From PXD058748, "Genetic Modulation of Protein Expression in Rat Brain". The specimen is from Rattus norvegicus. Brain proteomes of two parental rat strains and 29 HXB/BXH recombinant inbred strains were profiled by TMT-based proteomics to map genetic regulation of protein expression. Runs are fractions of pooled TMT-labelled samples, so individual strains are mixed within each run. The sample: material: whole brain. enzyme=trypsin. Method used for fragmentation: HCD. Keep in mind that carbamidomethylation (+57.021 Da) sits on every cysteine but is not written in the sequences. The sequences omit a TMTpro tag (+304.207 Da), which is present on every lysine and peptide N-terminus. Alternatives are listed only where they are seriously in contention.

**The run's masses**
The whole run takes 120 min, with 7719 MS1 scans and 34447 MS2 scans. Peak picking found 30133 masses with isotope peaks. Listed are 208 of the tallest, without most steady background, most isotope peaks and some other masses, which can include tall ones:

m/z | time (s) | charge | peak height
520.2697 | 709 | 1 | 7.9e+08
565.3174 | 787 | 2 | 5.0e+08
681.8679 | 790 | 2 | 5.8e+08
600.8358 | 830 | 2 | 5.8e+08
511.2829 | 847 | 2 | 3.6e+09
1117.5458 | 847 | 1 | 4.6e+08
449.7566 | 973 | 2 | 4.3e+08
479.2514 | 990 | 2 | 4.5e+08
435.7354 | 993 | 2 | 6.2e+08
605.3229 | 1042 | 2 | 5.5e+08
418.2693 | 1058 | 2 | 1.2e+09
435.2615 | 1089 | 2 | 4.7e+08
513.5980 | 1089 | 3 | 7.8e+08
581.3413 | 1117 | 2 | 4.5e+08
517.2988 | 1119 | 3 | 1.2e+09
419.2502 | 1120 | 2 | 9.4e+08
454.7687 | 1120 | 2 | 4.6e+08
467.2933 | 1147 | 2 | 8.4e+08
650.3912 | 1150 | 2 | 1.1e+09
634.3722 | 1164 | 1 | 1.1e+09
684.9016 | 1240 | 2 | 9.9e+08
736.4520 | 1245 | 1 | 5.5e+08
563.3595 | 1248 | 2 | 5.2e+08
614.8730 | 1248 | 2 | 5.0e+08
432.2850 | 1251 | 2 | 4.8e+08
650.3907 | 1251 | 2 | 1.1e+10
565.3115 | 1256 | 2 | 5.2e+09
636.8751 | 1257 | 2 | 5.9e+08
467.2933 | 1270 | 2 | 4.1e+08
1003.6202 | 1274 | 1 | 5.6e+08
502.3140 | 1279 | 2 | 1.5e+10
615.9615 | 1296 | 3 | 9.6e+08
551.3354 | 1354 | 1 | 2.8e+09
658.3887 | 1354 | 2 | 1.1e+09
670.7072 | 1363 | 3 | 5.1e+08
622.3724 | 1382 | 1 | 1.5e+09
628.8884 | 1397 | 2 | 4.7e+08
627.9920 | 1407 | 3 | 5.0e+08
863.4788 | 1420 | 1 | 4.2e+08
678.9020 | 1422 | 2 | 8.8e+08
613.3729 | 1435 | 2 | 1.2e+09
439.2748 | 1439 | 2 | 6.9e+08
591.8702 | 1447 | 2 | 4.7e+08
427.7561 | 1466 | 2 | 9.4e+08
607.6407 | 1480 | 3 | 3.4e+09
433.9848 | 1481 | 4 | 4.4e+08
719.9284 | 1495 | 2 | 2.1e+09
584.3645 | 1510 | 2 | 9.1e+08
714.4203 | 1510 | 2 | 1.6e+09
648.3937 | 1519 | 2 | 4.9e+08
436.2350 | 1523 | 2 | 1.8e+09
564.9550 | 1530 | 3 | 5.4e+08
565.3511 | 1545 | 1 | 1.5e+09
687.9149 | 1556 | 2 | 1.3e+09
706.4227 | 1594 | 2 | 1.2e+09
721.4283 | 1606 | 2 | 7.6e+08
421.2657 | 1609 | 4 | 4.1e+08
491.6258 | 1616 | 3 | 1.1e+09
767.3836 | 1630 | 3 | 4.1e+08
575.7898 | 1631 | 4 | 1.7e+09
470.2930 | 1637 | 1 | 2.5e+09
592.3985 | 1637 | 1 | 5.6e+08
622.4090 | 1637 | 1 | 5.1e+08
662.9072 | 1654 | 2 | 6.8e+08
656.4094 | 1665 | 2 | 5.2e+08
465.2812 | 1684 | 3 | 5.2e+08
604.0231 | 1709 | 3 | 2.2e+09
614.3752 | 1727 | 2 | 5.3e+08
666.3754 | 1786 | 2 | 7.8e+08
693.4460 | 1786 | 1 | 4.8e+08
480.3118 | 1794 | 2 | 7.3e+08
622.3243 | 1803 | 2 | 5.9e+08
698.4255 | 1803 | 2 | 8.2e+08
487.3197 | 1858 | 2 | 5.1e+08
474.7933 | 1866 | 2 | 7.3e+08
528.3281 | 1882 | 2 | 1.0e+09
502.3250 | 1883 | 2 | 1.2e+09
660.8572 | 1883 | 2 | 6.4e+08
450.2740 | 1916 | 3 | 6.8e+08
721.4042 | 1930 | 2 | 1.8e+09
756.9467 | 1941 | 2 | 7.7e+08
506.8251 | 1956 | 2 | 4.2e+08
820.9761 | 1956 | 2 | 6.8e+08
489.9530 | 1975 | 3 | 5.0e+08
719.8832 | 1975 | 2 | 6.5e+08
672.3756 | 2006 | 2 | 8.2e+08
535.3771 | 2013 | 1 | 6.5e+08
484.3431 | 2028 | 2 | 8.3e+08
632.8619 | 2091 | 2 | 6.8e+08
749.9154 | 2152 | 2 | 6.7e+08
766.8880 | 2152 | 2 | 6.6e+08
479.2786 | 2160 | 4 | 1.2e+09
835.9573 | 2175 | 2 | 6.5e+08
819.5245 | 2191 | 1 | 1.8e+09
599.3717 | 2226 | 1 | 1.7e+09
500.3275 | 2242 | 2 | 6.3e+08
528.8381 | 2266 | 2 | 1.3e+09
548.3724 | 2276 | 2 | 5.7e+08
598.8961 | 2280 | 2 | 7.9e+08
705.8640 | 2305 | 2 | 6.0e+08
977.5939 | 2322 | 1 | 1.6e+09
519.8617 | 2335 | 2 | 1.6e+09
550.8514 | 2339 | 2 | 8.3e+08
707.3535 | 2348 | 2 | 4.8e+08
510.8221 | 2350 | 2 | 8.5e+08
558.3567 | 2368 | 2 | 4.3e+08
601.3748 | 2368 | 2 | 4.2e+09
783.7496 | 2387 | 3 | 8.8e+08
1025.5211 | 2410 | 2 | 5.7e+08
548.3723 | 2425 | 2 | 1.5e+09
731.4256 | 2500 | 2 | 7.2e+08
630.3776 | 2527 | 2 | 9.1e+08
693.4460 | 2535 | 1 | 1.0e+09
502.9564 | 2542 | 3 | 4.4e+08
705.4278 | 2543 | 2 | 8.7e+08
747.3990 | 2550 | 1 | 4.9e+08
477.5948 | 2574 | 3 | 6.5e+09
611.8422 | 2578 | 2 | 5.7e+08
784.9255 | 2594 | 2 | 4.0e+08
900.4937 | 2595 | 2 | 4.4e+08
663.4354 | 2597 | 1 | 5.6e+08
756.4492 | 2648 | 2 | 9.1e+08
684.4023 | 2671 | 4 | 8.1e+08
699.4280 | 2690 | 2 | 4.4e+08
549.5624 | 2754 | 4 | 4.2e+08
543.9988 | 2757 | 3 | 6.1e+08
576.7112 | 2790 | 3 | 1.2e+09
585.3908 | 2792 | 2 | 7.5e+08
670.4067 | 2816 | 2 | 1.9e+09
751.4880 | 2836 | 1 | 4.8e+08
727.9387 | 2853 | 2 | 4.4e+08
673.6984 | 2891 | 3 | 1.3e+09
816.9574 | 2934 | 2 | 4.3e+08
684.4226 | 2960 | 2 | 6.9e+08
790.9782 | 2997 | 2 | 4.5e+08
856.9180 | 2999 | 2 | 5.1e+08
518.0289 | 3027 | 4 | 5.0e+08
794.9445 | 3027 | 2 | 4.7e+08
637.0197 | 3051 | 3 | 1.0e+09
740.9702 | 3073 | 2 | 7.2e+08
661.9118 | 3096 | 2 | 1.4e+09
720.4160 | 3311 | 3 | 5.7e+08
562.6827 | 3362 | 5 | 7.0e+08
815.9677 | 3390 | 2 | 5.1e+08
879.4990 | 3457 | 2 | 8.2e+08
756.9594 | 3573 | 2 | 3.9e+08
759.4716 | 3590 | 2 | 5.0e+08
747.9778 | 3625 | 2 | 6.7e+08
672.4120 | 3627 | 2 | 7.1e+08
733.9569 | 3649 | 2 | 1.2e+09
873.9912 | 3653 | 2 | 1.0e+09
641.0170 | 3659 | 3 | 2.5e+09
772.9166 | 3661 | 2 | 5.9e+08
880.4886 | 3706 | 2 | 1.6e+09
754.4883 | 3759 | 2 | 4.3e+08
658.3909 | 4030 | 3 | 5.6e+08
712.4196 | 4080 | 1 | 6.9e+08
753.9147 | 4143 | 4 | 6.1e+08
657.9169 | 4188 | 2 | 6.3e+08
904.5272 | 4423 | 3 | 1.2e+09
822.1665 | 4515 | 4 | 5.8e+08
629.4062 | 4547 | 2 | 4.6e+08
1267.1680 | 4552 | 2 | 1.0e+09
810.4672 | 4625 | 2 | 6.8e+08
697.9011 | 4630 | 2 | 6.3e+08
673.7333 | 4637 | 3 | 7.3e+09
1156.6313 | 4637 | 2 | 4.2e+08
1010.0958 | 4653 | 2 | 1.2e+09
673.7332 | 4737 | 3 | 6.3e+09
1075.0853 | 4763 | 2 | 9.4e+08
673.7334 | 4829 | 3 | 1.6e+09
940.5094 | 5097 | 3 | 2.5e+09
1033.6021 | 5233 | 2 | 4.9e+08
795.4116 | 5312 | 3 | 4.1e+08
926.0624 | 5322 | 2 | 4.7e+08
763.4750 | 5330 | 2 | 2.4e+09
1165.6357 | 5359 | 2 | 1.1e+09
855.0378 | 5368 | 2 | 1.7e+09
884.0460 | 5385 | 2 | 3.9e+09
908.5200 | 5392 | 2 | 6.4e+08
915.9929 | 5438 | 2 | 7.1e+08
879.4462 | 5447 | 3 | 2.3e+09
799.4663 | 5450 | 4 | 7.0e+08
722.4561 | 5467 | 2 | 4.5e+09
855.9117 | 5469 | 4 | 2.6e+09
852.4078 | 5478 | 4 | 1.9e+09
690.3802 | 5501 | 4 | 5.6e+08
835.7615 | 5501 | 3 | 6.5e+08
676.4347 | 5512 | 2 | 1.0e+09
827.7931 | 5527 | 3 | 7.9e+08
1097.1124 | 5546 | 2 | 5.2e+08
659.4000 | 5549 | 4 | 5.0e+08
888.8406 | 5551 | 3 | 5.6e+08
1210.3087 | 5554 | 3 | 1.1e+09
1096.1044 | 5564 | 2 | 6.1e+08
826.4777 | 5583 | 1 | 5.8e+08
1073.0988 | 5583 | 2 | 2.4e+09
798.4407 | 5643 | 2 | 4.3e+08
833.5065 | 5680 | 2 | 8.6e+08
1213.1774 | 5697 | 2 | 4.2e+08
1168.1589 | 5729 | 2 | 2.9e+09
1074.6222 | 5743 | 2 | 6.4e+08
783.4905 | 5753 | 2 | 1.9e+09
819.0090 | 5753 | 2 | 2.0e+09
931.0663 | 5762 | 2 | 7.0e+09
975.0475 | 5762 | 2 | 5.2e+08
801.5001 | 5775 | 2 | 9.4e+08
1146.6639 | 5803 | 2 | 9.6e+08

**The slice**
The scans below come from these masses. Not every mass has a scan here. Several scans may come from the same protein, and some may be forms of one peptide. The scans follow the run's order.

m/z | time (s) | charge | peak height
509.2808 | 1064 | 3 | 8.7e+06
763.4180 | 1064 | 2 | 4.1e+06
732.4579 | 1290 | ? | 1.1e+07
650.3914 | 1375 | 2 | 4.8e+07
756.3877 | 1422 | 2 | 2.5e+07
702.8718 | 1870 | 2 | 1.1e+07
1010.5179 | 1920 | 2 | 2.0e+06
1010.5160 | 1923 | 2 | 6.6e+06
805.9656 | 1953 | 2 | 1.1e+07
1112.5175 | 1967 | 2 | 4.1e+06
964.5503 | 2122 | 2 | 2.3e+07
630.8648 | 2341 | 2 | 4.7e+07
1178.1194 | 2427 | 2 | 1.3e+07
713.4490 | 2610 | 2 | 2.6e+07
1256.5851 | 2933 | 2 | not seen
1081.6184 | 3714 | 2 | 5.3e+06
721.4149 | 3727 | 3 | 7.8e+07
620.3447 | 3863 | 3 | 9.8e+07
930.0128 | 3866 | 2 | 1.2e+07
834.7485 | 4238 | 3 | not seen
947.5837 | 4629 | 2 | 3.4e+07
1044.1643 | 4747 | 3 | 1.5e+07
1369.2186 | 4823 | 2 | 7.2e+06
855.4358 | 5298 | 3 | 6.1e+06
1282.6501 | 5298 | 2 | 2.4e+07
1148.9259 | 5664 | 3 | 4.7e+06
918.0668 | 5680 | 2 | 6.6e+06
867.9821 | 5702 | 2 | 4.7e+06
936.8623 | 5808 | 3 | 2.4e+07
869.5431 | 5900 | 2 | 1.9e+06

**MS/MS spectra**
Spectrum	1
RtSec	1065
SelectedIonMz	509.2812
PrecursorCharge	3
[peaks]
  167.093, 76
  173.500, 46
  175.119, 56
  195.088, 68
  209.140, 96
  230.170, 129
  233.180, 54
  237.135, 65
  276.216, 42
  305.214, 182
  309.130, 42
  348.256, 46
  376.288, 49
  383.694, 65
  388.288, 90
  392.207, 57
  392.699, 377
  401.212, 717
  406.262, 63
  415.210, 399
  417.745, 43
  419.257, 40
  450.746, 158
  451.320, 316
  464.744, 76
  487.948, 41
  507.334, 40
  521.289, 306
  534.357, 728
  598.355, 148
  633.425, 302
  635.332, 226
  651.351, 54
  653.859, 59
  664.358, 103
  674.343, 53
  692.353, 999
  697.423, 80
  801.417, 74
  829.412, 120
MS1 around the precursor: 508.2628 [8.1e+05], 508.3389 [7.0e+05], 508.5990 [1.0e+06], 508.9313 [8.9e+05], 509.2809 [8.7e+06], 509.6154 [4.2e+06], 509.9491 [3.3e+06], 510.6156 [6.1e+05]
Fragment matches: 451.32 is y1, 598.36 is y2, 697.42 is y3, 417.75 is y4++, 406.26 is b1, 521.29 is b2, 635.33 is b3, 692.35 is b4, 829.41 is b5, 415.21 is b5++, 464.74 is b6++, 534.36 is y2-CH4SO, 633.43 is y3-CH4SO, 674.34 is b4-H2O, 664.36 is a4, 801.42 is a5, 487.95 is p-CH4SO+++, 167.09 is GH-CO internal, 195.09 is GH internal, 209.14 is HV-CO internal, 237.14 is HV internal, 309.13 is NGH internal, 305.21 is cleaved tag
Ranking:
1) TDNGHVM[+15.9949]K - firm, 99%
Source protein: Inactive dipeptidyl peptidase 10 (Dpp10, Q6Q629)

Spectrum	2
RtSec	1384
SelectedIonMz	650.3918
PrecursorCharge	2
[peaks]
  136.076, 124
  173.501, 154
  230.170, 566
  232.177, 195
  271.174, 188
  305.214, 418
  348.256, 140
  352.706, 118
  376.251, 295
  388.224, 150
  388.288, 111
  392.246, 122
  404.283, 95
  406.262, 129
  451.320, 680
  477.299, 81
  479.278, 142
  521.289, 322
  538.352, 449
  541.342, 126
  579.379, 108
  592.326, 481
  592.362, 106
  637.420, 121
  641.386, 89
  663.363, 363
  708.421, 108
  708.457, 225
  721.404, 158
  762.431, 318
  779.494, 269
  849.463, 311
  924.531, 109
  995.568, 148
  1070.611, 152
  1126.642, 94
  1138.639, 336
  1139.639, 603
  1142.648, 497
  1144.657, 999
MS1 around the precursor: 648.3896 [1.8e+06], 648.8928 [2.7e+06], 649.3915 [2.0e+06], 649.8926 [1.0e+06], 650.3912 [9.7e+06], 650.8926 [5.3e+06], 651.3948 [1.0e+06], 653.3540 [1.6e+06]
Fragment matches: 451.32 is y1, 538.35 is y2, 637.42 is y3, 708.46 is y4, 924.53 is y6, 376.25 is b1, 477.30 is b2, 592.33 is b3, 663.36 is b4, 762.43 is b5, 849.46 is b6, 348.26 is a1, 641.39 is p-H2O++, 305.21 is cleaved tag
Ranking:
1) ATDAVSK - firm, 99%
Source protein: Sorting nexin-1 (Snx1, Q99N27)

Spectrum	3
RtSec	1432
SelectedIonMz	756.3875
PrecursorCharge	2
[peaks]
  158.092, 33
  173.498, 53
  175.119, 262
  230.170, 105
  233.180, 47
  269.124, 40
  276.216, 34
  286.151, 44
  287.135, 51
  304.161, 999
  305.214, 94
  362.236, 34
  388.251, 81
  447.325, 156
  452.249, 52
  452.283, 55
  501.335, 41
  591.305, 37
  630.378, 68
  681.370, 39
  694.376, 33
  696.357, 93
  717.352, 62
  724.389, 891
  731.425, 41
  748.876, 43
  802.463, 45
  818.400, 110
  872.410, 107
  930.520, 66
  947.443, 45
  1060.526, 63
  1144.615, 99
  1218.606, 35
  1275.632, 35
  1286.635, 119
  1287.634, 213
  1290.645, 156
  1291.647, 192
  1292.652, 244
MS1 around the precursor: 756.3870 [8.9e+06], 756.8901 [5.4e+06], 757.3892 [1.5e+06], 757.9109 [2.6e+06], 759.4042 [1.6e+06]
Fragment matches: 175.12 is y1, 304.16 is y2, 717.35 is y6, 818.40 is y7, 947.44 is y8, 1060.53 is y9, 452.25 is b1, 694.38 is b3, 158.09 is y1-NH3, 286.15 is y2-H2O, 287.14 is y2-NH3, 501.34 is b2-CH4SO, 630.38 is b3-CH4SO, 731.43 is b4-CH4SO, 802.46 is b5-CH4SO, 930.52 is b6-CH4SO, 1144.62 is b8-CH4SO, 724.39 is p-CH4SO++, 305.21 is cleaved tag
Ranking:
1) M[+15.9949]IETAQVDER - firm, 99%
Source protein: Ras-related protein Rab-21 (Rab21, Q6AXT5)

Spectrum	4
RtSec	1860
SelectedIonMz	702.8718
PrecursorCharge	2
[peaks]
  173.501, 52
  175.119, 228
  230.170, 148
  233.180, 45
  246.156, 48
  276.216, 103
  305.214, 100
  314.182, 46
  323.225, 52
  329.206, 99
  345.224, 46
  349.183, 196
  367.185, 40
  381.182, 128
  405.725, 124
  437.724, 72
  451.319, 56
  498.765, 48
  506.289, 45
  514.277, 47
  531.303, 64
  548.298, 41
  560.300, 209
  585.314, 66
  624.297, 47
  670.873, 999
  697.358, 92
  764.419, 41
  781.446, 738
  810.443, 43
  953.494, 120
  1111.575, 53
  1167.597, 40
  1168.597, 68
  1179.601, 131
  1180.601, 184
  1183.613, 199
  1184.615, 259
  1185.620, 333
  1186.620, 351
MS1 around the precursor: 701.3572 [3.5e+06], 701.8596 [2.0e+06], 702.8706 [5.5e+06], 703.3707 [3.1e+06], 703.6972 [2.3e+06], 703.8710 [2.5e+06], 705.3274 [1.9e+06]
Fragment matches: 175.12 is y1, 246.16 is y2, 345.22 is y3, 531.30 is y4, 781.45 is y6, 953.49 is y8, 624.30 is b3, 381.18 is b4++, 437.72 is b5++, 514.28 is y4-NH3, 314.18 is y5-NH3++, 764.42 is y6-NH3, 560.30 is b3-CH4SO, 697.36 is b4-CH4SO, 810.44 is b5-CH4SO, 670.87 is p-CH4SO++, 305.21 is cleaved tag
Ranking:
1) M[+15.9949]GDHLWVAR - firm, 99%
Source protein: Glutamine synthetase (Glul, P09606)

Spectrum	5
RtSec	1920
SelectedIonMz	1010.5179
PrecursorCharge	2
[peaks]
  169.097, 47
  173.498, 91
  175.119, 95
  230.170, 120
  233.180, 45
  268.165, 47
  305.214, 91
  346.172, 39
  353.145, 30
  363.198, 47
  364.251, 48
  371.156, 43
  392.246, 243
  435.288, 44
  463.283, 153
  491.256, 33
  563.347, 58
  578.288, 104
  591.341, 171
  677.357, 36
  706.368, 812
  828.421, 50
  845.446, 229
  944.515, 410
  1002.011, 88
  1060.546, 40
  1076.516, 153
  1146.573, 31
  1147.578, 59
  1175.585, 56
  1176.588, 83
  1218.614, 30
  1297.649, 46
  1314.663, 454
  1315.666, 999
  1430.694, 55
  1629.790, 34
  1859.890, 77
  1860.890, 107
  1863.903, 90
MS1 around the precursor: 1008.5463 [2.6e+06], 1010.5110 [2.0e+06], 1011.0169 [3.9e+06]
Fragment matches: 175.12 is y1, 363.20 is y3, 491.26 is y4, 578.29 is y5, 677.36 is y6, 845.45 is y8, 944.52 is y9, 1146.57 is y11, 1314.66 is y13, 392.25 is b1, 463.28 is b2, 591.34 is b3, 706.37 is b4, 1076.52 is b8, 1175.59 is b9, 346.17 is y3-NH3, 828.42 is y8-NH3, 364.25 is a1, 435.29 is a2, 563.35 is a3, 1002.01 is p-NH3++, 169.10 is PA internal, 268.17 is VPA internal, 371.16 is DPAS internal, 305.21 is cleaved tag
Ranking:
1) SAQDPASDVPAVSQSTR - firm, 99%
Source protein: Adenomatous polyposis coli protein (Apc, P70478)

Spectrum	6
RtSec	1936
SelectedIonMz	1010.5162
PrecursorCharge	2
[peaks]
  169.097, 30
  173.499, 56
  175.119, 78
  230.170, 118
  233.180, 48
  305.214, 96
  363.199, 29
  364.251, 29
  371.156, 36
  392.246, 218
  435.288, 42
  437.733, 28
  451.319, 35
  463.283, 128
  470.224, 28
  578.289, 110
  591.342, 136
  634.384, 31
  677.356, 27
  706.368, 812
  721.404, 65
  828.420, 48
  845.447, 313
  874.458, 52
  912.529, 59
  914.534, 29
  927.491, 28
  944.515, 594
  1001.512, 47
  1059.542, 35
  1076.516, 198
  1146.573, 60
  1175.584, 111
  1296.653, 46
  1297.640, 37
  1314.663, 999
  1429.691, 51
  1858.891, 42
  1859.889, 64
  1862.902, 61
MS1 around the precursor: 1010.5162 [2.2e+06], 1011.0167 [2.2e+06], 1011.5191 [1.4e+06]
Same precursor as scan 5 and at about the same time. Recurring here: scan 5's y1, y3, y5, y6, y8, y9, y11 and y13.
Fragment matches: 175.12 is y1, 363.20 is y3, 578.29 is y5, 677.36 is y6, 845.45 is y8, 944.52 is y9, 1059.54 is y10, 1146.57 is y11, 1314.66 is y13, 1429.69 is y14, 392.25 is b1, 463.28 is b2, 591.34 is b3, 706.37 is b4, 874.46 is b6, 1076.52 is b8, 1175.58 is b9, 828.42 is y8-NH3, 927.49 is y9-NH3, 1296.65 is y13-H2O, 1297.64 is y13-NH3, 364.25 is a1, 435.29 is a2, 1001.51 is p-H2O++, 169.10 is PA internal, 371.16 is DPAS internal, 470.22 is PASDV internal, 305.21 is cleaved tag
Ranking:
1) SAQDPASDVPAVSQSTR - firm, 99%
Source protein: Adenomatous polyposis coli protein (Apc, P70478)

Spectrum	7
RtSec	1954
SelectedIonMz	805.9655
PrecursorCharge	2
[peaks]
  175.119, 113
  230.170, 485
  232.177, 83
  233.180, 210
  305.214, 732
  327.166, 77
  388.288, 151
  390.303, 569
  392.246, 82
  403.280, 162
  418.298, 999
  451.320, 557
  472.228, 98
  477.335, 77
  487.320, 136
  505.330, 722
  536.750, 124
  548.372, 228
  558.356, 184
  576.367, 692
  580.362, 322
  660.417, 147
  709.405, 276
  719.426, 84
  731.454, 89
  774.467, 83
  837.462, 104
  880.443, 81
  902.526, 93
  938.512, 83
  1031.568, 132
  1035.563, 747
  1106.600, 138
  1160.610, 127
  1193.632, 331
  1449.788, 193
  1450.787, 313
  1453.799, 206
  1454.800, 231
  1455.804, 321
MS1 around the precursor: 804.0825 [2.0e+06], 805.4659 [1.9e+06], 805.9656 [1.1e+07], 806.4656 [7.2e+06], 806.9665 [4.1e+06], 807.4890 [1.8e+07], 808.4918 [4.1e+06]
Fragment matches: 451.32 is y1, 580.36 is y2, 709.41 is y3, 837.46 is y4, 938.51 is y5, 1035.56 is y6, 1106.60 is y7, 1193.63 is y8, 418.30 is b1, 505.33 is b2, 576.37 is b3, 774.47 is b5, 902.53 is b6, 1031.57 is b7, 1160.61 is b8, 487.32 is b2-H2O, 558.36 is b3-H2O, 390.30 is a1, 477.34 is a2, 548.37 is a3, 327.17 is PTQ internal, 305.21 is cleaved tag
Ranking:
1) ISAPTQEEK - firm, 99%
Source protein: Cytohesin-2 (Cyth2, P63035)

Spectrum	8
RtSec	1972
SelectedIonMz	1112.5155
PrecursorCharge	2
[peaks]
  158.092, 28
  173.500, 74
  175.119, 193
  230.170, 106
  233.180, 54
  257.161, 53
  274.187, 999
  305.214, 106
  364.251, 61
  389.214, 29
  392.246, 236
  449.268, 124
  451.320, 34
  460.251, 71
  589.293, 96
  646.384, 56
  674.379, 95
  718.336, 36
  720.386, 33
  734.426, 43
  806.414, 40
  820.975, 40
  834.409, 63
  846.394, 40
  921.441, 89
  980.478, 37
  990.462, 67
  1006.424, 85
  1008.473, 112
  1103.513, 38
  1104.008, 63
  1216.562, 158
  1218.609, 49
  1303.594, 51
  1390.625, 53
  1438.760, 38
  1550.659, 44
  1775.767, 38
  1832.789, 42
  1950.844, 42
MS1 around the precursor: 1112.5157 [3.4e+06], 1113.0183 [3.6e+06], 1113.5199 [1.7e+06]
Fragment matches: 175.12 is y1, 274.19 is y2, 389.21 is y3, 460.25 is y4, 589.29 is y5, 718.34 is y6, 846.39 is y7, 1006.42 is y8, 1216.56 is y10, 1303.59 is y11, 1390.63 is y12, 1550.66 is y13, 1775.77 is y15, 1832.79 is y16, 392.25 is b1, 449.27 is b2, 674.38 is b4, 834.41 is b5, 921.44 is b6, 1008.47 is b7, 1218.61 is b9, 1950.84 is b15, 158.09 is y1-NH3, 257.16 is y2-NH3, 990.46 is b7-H2O, 364.25 is a1, 646.38 is a4, 806.41 is a5, 980.48 is a7, 1103.51 is p-H2O++, 1104.01 is p-NH3++, 305.21 is cleaved tag
Ranking:
1) SGPQCSSPICQEEADVR - firm, 99%
Source protein: Palmdelphin (Palmd, Q4KM62)

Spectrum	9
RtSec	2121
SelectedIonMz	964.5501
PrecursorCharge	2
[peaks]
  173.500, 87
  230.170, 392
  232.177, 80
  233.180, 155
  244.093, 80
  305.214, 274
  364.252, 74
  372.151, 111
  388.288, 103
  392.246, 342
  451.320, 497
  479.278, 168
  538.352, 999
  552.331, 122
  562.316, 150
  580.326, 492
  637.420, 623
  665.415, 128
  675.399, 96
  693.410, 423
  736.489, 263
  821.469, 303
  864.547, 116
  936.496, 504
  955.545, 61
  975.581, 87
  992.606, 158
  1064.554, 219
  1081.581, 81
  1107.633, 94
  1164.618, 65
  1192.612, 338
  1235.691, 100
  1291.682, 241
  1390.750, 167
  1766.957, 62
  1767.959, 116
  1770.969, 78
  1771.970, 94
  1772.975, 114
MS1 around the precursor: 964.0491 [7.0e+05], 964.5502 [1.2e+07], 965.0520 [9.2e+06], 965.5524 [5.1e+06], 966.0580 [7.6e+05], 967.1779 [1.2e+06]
Fragment matches: 451.32 is y1, 538.35 is y2, 637.42 is y3, 736.49 is y4, 864.55 is y5, 992.61 is y6, 1107.63 is y7, 1235.69 is y8, 392.25 is b1, 479.28 is b2, 580.33 is b3, 693.41 is b4, 821.47 is b5, 936.50 is b6, 1064.55 is b7, 1192.61 is b8, 1291.68 is b9, 1390.75 is b10, 975.58 is y6-NH3, 562.32 is b3-H2O, 675.40 is b4-H2O, 364.25 is a1, 552.33 is a3, 665.42 is a4, 1164.62 is a8, 955.55 is p-H2O++, 244.09 is QD internal, 372.15 is QDQ internal, 305.21 is cleaved tag
Ranking:
1) SSTIQDQQVVSK - firm, 99%
Source protein: Wiskott-Aldrich syndrome protein family member (Wasf3, M0R7F3)

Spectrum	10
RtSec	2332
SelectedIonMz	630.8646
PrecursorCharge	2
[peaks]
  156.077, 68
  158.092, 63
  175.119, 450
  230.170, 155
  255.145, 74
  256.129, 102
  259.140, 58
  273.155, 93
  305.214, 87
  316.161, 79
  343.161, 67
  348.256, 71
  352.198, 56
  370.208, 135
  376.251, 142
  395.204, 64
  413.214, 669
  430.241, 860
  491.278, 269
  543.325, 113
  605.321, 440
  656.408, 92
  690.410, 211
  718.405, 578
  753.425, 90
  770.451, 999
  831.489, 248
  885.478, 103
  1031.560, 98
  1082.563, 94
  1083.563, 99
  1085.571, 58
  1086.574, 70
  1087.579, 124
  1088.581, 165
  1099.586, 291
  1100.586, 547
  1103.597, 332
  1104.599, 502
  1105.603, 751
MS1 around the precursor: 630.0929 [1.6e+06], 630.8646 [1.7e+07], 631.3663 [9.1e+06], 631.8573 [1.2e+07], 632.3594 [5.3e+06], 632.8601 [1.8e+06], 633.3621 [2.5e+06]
Fragment matches: 175.12 is y1, 430.24 is y4, 543.33 is y5, 656.41 is y6, 770.45 is y7, 885.48 is y8, 376.25 is b1, 491.28 is b2, 605.32 is b3, 718.41 is b4, 831.49 is b5, 158.09 is y1-NH3, 259.14 is y2-NH3, 316.16 is y3-NH3, 413.21 is y4-NH3, 753.43 is y7-NH3, 348.26 is a1, 690.41 is a4, 256.13 is PGT internal, 343.16 is DNL internal, 305.21 is cleaved tag
Ranking:
1) ADNLIPGTR - firm, 99%
Source protein: Inositol-3-phosphate synthase 1 (Isyna1, Q6AYK3)

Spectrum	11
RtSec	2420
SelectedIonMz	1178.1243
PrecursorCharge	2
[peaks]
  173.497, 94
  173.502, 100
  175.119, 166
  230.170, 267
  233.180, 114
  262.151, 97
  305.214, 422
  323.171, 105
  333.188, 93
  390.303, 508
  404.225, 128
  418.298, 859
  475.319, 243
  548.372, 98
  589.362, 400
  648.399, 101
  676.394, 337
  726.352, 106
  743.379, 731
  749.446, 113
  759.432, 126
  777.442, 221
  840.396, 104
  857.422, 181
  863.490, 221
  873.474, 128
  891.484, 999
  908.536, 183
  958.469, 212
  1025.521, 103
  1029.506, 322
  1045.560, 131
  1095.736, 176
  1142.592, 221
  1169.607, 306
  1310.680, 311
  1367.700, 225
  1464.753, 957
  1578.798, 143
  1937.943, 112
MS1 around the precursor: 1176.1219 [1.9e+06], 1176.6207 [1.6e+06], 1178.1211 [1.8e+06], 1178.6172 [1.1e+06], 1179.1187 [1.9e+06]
Fragment matches: 175.12 is y1, 262.15 is y2, 333.19 is y3, 404.23 is y4, 743.38 is y7, 857.42 is y8, 958.47 is y9, 1029.51 is y10, 1310.68 is y13, 1367.70 is y14, 1464.75 is y15, 1578.80 is y16, 1937.94 is y20, 418.30 is b1, 475.32 is b2, 589.36 is b3, 676.39 is b4, 777.44 is b5, 891.48 is b6, 1045.56 is b8, 726.35 is y7-NH3, 840.40 is y8-NH3, 759.43 is b5-H2O, 873.47 is b6-H2O, 390.30 is a1, 648.40 is a4, 749.45 is a5, 863.49 is a6, 1169.61 is p-NH3++, 323.17 is PGPA internal, 305.21 is cleaved tag
Ranking:
1) IGNSTNPGPALATNPQNAASR - firm, 99%
Source protein: Voltage-dependent P/Q-type calcium channel subunit alpha-1A (Cacna1a, P54282)

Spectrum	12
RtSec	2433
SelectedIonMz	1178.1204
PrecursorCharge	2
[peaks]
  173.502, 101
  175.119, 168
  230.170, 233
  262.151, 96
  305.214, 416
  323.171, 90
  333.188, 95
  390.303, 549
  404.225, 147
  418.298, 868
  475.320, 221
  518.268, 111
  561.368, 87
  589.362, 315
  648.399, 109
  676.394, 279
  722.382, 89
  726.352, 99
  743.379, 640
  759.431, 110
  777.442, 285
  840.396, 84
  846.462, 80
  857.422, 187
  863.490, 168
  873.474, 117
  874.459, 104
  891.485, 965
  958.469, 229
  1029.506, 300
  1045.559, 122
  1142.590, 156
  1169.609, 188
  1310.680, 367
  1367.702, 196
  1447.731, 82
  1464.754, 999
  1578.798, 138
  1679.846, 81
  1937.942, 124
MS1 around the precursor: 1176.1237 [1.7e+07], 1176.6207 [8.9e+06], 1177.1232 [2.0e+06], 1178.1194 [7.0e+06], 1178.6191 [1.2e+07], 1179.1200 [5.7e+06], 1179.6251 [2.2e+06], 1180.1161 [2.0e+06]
The same precursor as scan 11 and at about the same time. The peaks in common include scan 11's y8, y9, y10, y13, y14, y15, y16 and y20.
Fragment matches: 175.12 is y1, 262.15 is y2, 333.19 is y3, 404.23 is y4, 518.27 is y5, 743.38 is y7, 857.42 is y8, 958.47 is y9, 1029.51 is y10, 1310.68 is y13, 1367.70 is y14, 1464.75 is y15, 1578.80 is y16, 1679.85 is y17, 1937.94 is y20, 418.30 is b1, 475.32 is b2, 589.36 is b3, 676.39 is b4, 777.44 is b5, 891.49 is b6, 1045.56 is b8, 726.35 is y7-NH3, 840.40 is y8-NH3, 1447.73 is y15-NH3, 759.43 is b5-H2O, 873.47 is b6-H2O, 874.46 is b6-NH3, 390.30 is a1, 561.37 is a3, 648.40 is a4, 863.49 is a6, 1169.61 is p-NH3++, 323.17 is PGPA internal, 305.21 is cleaved tag
Ranking:
1) IGNSTNPGPALATNPQNAASR - firm, 99%
Source protein: Voltage-dependent P/Q-type calcium channel subunit alpha-1A (Cacna1a, P54282)

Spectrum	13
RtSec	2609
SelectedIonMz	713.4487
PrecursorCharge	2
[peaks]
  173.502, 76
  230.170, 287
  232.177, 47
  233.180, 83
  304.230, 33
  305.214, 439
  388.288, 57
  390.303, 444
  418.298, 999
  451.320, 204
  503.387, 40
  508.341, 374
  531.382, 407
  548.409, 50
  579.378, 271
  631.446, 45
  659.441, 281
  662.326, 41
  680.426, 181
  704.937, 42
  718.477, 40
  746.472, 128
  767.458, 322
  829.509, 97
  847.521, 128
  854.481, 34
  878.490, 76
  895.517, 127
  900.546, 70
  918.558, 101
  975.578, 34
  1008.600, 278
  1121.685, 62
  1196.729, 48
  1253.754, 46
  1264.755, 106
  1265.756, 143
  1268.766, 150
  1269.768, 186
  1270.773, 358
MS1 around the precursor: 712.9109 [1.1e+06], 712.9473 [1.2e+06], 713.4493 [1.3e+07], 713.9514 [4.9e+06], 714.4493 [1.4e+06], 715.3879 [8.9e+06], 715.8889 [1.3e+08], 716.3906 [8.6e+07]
Fragment matches: 451.32 is y1, 508.34 is y2, 579.38 is y3, 680.43 is y4, 767.46 is y5, 895.52 is y6, 1008.60 is y7, 418.30 is b1, 531.38 is b2, 659.44 is b3, 746.47 is b4, 847.52 is b5, 918.56 is b6, 975.58 is b7, 878.49 is y6-NH3, 829.51 is b5-H2O, 900.55 is b6-H2O, 390.30 is a1, 503.39 is a2, 631.45 is a3, 718.48 is a4, 704.94 is p-NH3++, 305.21 is cleaved tag
Ranking:
1) ILQSTAGK - firm, 99%
Source protein: Maleylacetoacetate isomerase (Gstz1, P57113)

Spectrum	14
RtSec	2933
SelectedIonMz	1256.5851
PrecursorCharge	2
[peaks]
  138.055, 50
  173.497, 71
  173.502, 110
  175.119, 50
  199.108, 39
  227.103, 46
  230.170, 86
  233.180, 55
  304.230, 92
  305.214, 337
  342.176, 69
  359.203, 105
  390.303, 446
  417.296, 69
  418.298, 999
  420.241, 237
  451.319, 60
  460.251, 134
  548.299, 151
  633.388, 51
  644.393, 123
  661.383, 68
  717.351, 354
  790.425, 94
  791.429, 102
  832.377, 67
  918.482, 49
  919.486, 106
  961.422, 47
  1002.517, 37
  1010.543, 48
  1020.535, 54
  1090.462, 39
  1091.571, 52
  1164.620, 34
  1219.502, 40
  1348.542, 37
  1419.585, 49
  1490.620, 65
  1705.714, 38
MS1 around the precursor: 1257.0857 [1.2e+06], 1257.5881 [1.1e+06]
Fragment matches: 175.12 is y1, 359.20 is y3, 460.25 is y4, 717.35 is y6, 832.38 is y7, 961.42 is y8, 1090.46 is y9, 1219.50 is y10, 1348.54 is y11, 1419.59 is y12, 1490.62 is y13, 1705.71 is y15, 418.30 is b1, 644.39 is b3, 1164.62 is b8, 342.18 is y3-NH3, 390.30 is a1, 199.11 is TP internal, 227.10 is PE internal, 305.21 is cleaved tag
Ranking:
1) LPEYSQAAEEEEDQETPSR - firm, 99%
Source protein: Apoptotic chromatin condensation inducer in the nucleus (Acin1, E9PST5)

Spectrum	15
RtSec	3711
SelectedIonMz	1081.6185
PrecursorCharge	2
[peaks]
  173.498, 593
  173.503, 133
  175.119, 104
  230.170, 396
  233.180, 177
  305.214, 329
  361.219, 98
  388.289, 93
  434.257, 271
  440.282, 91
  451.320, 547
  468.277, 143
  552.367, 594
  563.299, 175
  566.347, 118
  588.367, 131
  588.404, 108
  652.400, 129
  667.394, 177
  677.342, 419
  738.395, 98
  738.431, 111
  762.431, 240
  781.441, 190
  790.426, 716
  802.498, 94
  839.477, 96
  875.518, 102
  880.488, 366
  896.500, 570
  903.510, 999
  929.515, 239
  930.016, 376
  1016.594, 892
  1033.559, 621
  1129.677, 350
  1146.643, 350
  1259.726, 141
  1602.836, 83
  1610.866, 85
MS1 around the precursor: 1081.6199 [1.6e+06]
Fragment matches: 451.32 is y1, 552.37 is y2, 667.39 is y3, 738.43 is y4, 839.48 is y5, 896.50 is y6, 1033.56 is y7, 1146.64 is y8, 1259.73 is y9, 434.26 is b1, 563.30 is b2, 677.34 is b3, 790.43 is b4, 903.51 is b5, 1016.59 is b6, 1129.68 is b7, 1610.87 is b12, 762.43 is a4, 875.52 is a5, 305.21 is cleaved tag
Ranking:
1) EENLLIIHGTADTK - firm, 99%
Source protein: Inactive dipeptidyl peptidase 10 (Dpp10, Q6Q629)

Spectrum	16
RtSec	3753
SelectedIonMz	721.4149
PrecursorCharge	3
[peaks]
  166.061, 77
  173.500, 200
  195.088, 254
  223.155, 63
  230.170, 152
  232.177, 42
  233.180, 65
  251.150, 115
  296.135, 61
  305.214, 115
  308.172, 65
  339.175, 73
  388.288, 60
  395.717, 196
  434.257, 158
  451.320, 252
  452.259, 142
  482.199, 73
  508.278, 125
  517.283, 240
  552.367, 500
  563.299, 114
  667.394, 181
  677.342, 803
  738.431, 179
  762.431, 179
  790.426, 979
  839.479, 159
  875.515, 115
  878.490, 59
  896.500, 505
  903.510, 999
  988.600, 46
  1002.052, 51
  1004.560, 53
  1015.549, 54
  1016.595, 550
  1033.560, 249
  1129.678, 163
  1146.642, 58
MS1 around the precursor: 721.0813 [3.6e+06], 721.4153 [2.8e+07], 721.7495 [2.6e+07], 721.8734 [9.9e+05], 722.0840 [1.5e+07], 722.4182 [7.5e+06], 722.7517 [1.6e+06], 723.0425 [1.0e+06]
Same neutral mass as scan 15, in a different charge state. Shared peaks include that scan's y1, y2, y3, y4, y5, y6, y7 and y8.
Fragment matches: 451.32 is y1, 552.37 is y2, 667.39 is y3, 738.43 is y4, 839.48 is y5, 896.50 is y6, 1033.56 is y7, 517.28 is y7++, 1146.64 is y8, 434.26 is b1, 563.30 is b2, 677.34 is b3, 790.43 is b4, 903.51 is b5, 1016.60 is b6, 1129.68 is b7, 878.49 is y6-H2O, 1015.55 is y7-H2O, 508.28 is y7-H2O++, 762.43 is a4, 875.52 is a5, 988.60 is a6, 195.09 is HG internal, 223.16 is IH-CO internal, 251.15 is IH internal, 296.14 is HGT internal, 308.17 is IHG internal, 305.21 is cleaved tag
Ranking:
1) EENLLIIHGTADTK - firm, 99%
Source protein: Inactive dipeptidyl peptidase 10 (Dpp10, Q6Q629)

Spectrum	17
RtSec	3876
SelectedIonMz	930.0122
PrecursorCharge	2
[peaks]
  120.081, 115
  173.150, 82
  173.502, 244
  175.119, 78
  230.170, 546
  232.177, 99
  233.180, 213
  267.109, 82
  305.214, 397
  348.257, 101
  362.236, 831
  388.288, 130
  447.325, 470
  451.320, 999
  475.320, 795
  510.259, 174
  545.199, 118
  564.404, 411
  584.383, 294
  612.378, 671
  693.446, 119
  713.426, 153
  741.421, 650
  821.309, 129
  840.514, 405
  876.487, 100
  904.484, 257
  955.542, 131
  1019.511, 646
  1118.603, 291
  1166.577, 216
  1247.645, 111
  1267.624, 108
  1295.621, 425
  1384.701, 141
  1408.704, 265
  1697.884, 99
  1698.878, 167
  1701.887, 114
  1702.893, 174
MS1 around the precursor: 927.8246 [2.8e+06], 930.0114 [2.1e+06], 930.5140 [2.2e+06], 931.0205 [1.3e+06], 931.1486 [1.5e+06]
Fragment matches: 451.32 is y1, 564.40 is y2, 693.45 is y3, 840.51 is y4, 955.54 is y5, 1118.60 is y6, 1247.65 is y7, 1384.70 is y8, 362.24 is b1, 475.32 is b2, 612.38 is b3, 741.42 is b4, 904.48 is b5, 1019.51 is b6, 510.26 is b6++, 1166.58 is b7, 1295.62 is b8, 1408.70 is b9, 447.33 is a2, 584.38 is a3, 713.43 is a4, 876.49 is a5, 1267.62 is a8, 267.11 is HE internal, 545.20 is HEYD internal, 120.08 is immonium F, 305.21 is cleaved tag
Ranking:
1) GIHEYDFEIK - firm, 99%
Source protein: Guanine nucleotide-binding protein subunit alpha-13 (Gna13, Q6Q7Y5)

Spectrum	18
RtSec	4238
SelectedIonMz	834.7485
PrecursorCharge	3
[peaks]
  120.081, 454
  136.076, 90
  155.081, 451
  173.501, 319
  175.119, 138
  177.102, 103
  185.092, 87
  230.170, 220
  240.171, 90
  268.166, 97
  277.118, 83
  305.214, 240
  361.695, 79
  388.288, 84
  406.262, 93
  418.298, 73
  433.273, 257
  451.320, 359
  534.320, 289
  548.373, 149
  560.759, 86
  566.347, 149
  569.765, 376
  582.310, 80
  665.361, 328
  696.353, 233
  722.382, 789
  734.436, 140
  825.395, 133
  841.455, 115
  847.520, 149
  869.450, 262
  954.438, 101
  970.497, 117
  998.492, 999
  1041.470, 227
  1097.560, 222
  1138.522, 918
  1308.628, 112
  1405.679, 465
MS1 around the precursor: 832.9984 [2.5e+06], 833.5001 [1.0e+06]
Fragment matches: 175.12 is y1, 582.31 is y5, 696.35 is y6, 825.40 is y7, 954.44 is y8, 1041.47 is y9, 1138.52 is y10, 569.77 is y10++, 1308.63 is y12, 1405.68 is y13, 433.27 is b1, 534.32 is b2, 665.36 is b3, 722.38 is b4, 869.45 is b5, 998.49 is b6, 1097.56 is b7, 560.76 is y10-H2O++, 841.46 is a5, 970.50 is a6, 155.08 is PG internal, 185.09 is PS internal, 268.17 is PGL internal, 277.12 is FE internal, 120.08 is immonium F, 305.21 is cleaved tag
Ranking:
1) QTMGFEVPGLPSEENGHNVR - firm, 99%
Source protein: HBS1-like protein (Hbs1l, Q6AXM7)

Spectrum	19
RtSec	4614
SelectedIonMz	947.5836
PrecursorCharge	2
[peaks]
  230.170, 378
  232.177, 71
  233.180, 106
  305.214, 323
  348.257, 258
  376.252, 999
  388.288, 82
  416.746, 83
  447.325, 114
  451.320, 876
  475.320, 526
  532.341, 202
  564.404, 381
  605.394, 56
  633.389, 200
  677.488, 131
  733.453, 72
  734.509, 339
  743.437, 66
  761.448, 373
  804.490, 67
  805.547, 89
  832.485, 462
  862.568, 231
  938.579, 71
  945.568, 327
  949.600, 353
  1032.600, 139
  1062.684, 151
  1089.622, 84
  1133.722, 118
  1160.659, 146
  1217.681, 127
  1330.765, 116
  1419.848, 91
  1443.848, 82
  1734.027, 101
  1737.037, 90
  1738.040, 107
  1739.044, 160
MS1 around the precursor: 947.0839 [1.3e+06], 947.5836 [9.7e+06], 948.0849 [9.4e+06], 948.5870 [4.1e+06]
Fragment matches: 451.32 is y1, 564.40 is y2, 677.49 is y3, 734.51 is y4, 805.55 is y5, 862.57 is y6, 949.60 is y7, 1062.68 is y8, 1133.72 is y9, 1419.85 is y12, 376.25 is b1, 475.32 is b2, 532.34 is b3, 633.39 is b4, 761.45 is b5, 832.49 is b6, 945.57 is b7, 1032.60 is b8, 1089.62 is b9, 1160.66 is b10, 1217.68 is b11, 1330.77 is b12, 1443.85 is b13, 743.44 is b5-H2O, 348.26 is a1, 447.33 is a2, 605.39 is a4, 733.45 is a5, 804.49 is a6, 938.58 is p-H2O++, 305.21 is cleaved tag
Ranking:
1) AVGTQALSGAGLLK - firm, 99%
Source protein: Sorting nexin-1 (Snx1, Q99N27)

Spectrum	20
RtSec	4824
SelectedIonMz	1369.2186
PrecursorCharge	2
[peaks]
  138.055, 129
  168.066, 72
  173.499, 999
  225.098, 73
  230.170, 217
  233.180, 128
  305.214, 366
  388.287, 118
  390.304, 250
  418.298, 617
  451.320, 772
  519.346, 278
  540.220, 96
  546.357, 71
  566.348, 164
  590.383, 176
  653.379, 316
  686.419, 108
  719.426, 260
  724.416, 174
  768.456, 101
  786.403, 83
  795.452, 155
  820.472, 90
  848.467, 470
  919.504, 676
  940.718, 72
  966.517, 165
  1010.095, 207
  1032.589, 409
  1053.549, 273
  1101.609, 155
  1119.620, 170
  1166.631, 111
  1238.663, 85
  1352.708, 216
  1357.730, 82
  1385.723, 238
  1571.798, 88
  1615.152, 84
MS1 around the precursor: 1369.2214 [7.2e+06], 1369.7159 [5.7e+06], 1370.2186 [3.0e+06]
Fragment matches: 451.32 is y1, 566.35 is y2, 653.38 is y3, 724.42 is y4, 795.45 is y5, 966.52 is y7, 1053.55 is y8, 1166.63 is y9, 1352.71 is y10, 418.30 is b1, 519.35 is b2, 590.38 is b3, 719.43 is b4, 848.47 is b5, 919.50 is b6, 1032.59 is b7, 1119.62 is b8, 1385.72 is b10, 1571.80 is b11, 786.40 is b11++, 1101.61 is b8-H2O, 1238.66 is b9-H2O, 390.30 is a1, 820.47 is a5, 1357.73 is a10, 225.10 is SH internal, 540.22 is SHEW internal, 305.21 is cleaved tag
Ranking:
1) ITAEEAISHEWISGNAASDK - firm, 99%
Source protein: CaM kinase-like vesicle-associated protein (Camkv, Q63092)

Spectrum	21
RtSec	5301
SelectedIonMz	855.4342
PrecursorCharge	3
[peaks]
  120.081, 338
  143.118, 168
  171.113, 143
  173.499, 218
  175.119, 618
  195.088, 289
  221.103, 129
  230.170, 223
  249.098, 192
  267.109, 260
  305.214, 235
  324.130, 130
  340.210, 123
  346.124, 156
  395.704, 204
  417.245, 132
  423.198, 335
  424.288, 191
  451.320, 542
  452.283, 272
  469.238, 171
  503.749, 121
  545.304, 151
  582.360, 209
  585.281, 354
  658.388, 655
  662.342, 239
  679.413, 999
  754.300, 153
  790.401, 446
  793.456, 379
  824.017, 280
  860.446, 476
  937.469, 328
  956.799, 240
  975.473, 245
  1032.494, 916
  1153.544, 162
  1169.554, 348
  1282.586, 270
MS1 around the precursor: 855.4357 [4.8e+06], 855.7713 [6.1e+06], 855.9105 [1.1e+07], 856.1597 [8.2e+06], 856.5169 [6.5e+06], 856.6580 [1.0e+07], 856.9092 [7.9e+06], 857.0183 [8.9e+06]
Fragment matches: 451.32 is y1, 582.36 is y2, 679.41 is y3, 340.21 is y3++, 793.46 is y4, 662.34 is b4, 790.40 is b5, 937.47 is b6, 1153.54 is b8, 1282.59 is b9, 346.12 is SEE internal, 120.08 is immonium F, 305.21 is cleaved tag
Ranking:
1) DGGQQFSEEFQTLNPMK - firm, 99%
Source protein: Maleylacetoacetate isomerase (Gstz1, P57113)

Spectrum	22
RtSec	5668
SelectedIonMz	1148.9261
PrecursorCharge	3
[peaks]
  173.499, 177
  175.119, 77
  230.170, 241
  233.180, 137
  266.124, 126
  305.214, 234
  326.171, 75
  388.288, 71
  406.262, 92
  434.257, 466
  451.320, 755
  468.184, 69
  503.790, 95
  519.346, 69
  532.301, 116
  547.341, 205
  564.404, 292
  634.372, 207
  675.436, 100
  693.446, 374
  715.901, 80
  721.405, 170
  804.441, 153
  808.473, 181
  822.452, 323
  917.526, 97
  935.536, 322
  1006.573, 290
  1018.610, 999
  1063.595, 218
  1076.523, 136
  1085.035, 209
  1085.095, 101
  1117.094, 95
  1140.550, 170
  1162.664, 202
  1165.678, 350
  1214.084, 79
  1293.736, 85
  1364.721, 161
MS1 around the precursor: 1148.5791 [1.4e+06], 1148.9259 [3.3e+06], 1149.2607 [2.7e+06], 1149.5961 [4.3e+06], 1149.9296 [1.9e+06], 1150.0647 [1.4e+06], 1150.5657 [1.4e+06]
Fragment matches: 451.32 is y1, 564.40 is y2, 693.45 is y3, 808.47 is y4, 1018.61 is y6, 1165.68 is y7, 1293.74 is y8, 715.90 is y9++, 434.26 is b1, 547.34 is b2, 634.37 is b3, 721.41 is b4, 822.45 is b5, 935.54 is b6, 1006.57 is b7, 1063.60 is b8, 1162.66 is b9, 1364.72 is b11, 1076.52 is b18++, 1140.55 is b19++, 1214.08 is b20++, 675.44 is y3-H2O, 804.44 is b5-H2O, 917.53 is b6-H2O, 406.26 is a1, 519.35 is a2, 266.12 is HQ internal, 326.17 is PLD internal, 468.18 is SDHQ internal, 305.21 is cleaved tag
Ranking:
1) ELSSTLAGVSDVSFDSDHQFPLDELK - firm, 99%
Source protein: CREB-regulated transcription coactivator 1 (Crtc1, Q157S1)

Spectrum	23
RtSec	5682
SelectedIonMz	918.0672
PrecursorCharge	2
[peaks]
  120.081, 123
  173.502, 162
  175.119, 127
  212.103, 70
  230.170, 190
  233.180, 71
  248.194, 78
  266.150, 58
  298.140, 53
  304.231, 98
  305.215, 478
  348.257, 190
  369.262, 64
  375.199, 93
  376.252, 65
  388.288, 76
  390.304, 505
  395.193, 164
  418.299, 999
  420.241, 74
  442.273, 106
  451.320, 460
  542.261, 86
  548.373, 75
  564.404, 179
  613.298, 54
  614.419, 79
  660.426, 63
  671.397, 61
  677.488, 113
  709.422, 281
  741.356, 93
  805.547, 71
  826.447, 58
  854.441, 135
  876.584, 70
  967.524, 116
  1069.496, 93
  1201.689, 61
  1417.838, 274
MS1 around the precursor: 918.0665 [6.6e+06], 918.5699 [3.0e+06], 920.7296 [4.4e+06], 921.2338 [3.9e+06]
Fragment matches: 451.32 is y1, 564.40 is y2, 677.49 is y3, 805.55 is y4, 876.58 is y5, 1417.84 is y10, 709.42 is y10++, 418.30 is b1, 390.30 is a1, 266.15 is PPA internal, 298.14 is PAE internal, 395.19 is PPAE internal, 542.26 is PPAEF internal, 613.30 is PPAEFA internal, 120.08 is immonium F, 305.22 is cleaved tag
Ranking:
1) LPPAEFAQLIK - firm, 99%
Source protein: Serine/threonine-protein kinase SIK3 (Sik3, M0RD40)

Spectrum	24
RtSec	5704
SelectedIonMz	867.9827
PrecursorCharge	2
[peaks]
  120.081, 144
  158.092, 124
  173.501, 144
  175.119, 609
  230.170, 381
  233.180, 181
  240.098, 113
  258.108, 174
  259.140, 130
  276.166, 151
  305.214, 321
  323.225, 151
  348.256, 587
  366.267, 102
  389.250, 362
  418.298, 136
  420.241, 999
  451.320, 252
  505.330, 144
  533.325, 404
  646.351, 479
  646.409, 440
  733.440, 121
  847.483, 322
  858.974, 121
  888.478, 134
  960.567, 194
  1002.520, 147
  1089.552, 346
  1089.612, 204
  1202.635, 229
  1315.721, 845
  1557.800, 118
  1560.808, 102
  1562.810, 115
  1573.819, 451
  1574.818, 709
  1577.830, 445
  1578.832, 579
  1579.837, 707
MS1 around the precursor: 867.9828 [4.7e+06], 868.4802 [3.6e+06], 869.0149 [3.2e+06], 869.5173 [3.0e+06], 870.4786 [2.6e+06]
Fragment matches: 175.12 is y1, 276.17 is y2, 389.25 is y3, 646.35 is y5, 888.48 is y7, 1002.52 is y8, 1089.55 is y9, 1202.64 is y10, 1315.72 is y11, 420.24 is b1, 533.33 is b2, 646.41 is b3, 733.44 is b4, 847.48 is b5, 960.57 is b6, 1089.61 is b7, 158.09 is y1-NH3, 259.14 is y2-NH3, 505.33 is a2, 858.97 is p-H2O++, 240.10 is EQ-H2O internal, 258.11 is EQ internal, 305.21 is cleaved tag
Ranking:
1) DLLSNLEQEITR - firm, 99%
Source protein: mRNA export factor GLE1 (Gle1, Q4KLN4)

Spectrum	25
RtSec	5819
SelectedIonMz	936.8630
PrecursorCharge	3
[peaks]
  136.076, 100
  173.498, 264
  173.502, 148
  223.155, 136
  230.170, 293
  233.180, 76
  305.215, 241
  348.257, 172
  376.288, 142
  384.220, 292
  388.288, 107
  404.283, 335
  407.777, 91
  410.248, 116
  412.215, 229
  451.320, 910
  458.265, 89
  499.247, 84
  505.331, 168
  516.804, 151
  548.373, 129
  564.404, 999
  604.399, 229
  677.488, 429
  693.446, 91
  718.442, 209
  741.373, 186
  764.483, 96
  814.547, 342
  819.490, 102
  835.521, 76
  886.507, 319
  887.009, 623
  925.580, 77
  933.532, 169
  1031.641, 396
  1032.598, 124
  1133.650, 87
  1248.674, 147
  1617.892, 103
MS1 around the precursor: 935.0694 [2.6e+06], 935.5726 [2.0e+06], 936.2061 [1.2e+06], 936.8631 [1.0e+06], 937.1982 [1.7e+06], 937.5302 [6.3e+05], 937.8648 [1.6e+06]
Fragment matches: 451.32 is y1, 564.40 is y2, 677.49 is y3, 814.55 is y4, 407.78 is y4++, 404.28 is b1, 505.33 is b2, 604.40 is b3, 718.44 is b4, 819.49 is b5, 933.53 is b6, 1032.60 is b7, 1133.65 is b8, 1248.67 is b9, 925.58 is y5-NH3, 376.29 is a1, 136.08 is immonium Y, 305.22 is cleaved tag
Ranking:
1) VTVNTNVTDLNDYLQHILK - firm, 99%
Source protein: Coatomer subunit beta (Copb1, P23514)

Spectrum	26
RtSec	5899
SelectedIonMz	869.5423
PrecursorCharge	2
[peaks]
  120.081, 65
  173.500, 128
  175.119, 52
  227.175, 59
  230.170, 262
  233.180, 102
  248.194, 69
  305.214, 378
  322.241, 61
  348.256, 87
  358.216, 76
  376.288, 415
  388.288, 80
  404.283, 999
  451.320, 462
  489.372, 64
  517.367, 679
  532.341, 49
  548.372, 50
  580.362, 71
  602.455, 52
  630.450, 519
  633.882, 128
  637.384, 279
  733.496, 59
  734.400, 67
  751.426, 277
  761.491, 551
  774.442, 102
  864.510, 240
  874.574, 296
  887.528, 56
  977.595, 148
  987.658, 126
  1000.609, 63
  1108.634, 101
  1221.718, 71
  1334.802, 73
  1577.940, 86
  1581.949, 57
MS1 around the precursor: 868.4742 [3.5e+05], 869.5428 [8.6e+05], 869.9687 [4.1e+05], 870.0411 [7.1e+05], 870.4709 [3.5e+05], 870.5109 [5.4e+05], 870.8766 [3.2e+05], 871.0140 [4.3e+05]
Fragment matches: 451.32 is y1, 580.36 is y2, 637.38 is y3, 751.43 is y4, 864.51 is y5, 977.60 is y6, 1108.63 is y7, 1221.72 is y8, 1334.80 is y9, 404.28 is b1, 517.37 is b2, 630.45 is b3, 761.49 is b4, 874.57 is b5, 987.66 is b6, 734.40 is y4-NH3, 376.29 is a1, 489.37 is a2, 602.46 is a3, 733.50 is a4, 227.18 is II internal, 358.22 is IIM internal, 305.21 is cleaved tag
Ranking:
1) VIIMILNGEK - firm, 99%
Source protein: Coatomer subunit beta (Copb1, P23514)

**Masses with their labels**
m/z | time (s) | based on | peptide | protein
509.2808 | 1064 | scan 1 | TDNGHVM[+15.9949]K | Dpp10
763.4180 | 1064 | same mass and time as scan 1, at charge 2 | TDNGHVM[+15.9949]K | Dpp10
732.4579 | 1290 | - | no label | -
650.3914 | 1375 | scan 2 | ATDAVSK | Snx1
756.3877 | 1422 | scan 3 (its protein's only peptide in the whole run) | M[+15.9949]IETAQVDER | Rab21 (rests on one peptide)
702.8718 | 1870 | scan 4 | M[+15.9949]GDHLWVAR | Glul
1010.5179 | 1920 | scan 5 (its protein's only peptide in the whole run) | SAQDPASDVPAVSQSTR | Apc (rests on one peptide)
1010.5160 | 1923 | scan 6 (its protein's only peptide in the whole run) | SAQDPASDVPAVSQSTR | Apc (rests on one peptide)
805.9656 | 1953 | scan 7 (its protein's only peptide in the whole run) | ISAPTQEEK | Cyth2 (rests on one peptide)
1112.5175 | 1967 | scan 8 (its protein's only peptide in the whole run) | SGPQCSSPICQEEADVR | Palmd (rests on one peptide)
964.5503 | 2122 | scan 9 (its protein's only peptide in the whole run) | SSTIQDQQVVSK | Wasf3 (rests on one peptide)
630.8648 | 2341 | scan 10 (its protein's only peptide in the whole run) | ADNLIPGTR | Isyna1 (rests on one peptide)
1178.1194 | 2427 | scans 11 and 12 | IGNSTNPGPALATNPQNAASR | Cacna1a
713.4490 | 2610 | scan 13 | ILQSTAGK | Gstz1
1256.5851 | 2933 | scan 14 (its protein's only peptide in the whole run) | LPEYSQAAEEEEDQETPSR | Acin1 (rests on one peptide)
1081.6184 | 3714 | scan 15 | EENLLIIHGTADTK | Dpp10
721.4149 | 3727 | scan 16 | EENLLIIHGTADTK | Dpp10
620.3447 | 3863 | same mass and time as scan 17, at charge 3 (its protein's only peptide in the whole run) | GIHEYDFEIK | Gna13 (rests on one peptide)
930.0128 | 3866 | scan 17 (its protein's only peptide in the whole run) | GIHEYDFEIK | Gna13 (rests on one peptide)
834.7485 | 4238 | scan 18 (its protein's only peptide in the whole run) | QTMGFEVPGLPSEENGHNVR | Hbs1l (rests on one peptide)
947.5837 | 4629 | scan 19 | AVGTQALSGAGLLK | Snx1
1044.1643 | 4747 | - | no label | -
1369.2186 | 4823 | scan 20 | ITAEEAISHEWISGNAASDK | Camkv
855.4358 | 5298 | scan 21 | DGGQQFSEEFQTLNPMK | Gstz1
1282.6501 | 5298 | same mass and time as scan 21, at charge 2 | DGGQQFSEEFQTLNPMK | Gstz1
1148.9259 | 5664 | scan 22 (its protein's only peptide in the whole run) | ELSSTLAGVSDVSFDSDHQFPLDELK | Crtc1 (rests on one peptide)
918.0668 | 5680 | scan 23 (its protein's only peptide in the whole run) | LPPAEFAQLIK | Sik3 (rests on one peptide)
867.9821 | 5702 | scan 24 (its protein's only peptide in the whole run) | DLLSNLEQEITR | Gle1 (rests on one peptide)
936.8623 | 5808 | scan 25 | VTVNTNVTDLNDYLQHILK | Copb1
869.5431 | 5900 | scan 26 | VIIMILNGEK | Copb1

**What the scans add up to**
- Scans 1, 15 and 16: 2 peptides of Inactive dipeptidyl peptidase 10 (Dpp10, Q6Q629). These scans cover residues 98-105 and 716-729 of its 796 residues.
- Scans 2 and 19: 2 peptides of Sorting nexin-1 (Snx1, Q99N27). These scans cover residues 273-286 and 291-297 of its 522 residues.
- Scans 13 and 21: 2 peptides of Maleylacetoacetate isomerase (Gstz1, P57113). These scans cover residues 41-57 and 145-152 of its 216 residues.
- Scans 25 and 26: 2 peptides of Coatomer subunit beta (Copb1, P23514). These scans cover residues 45-54 and 853-871 of its 953 residues.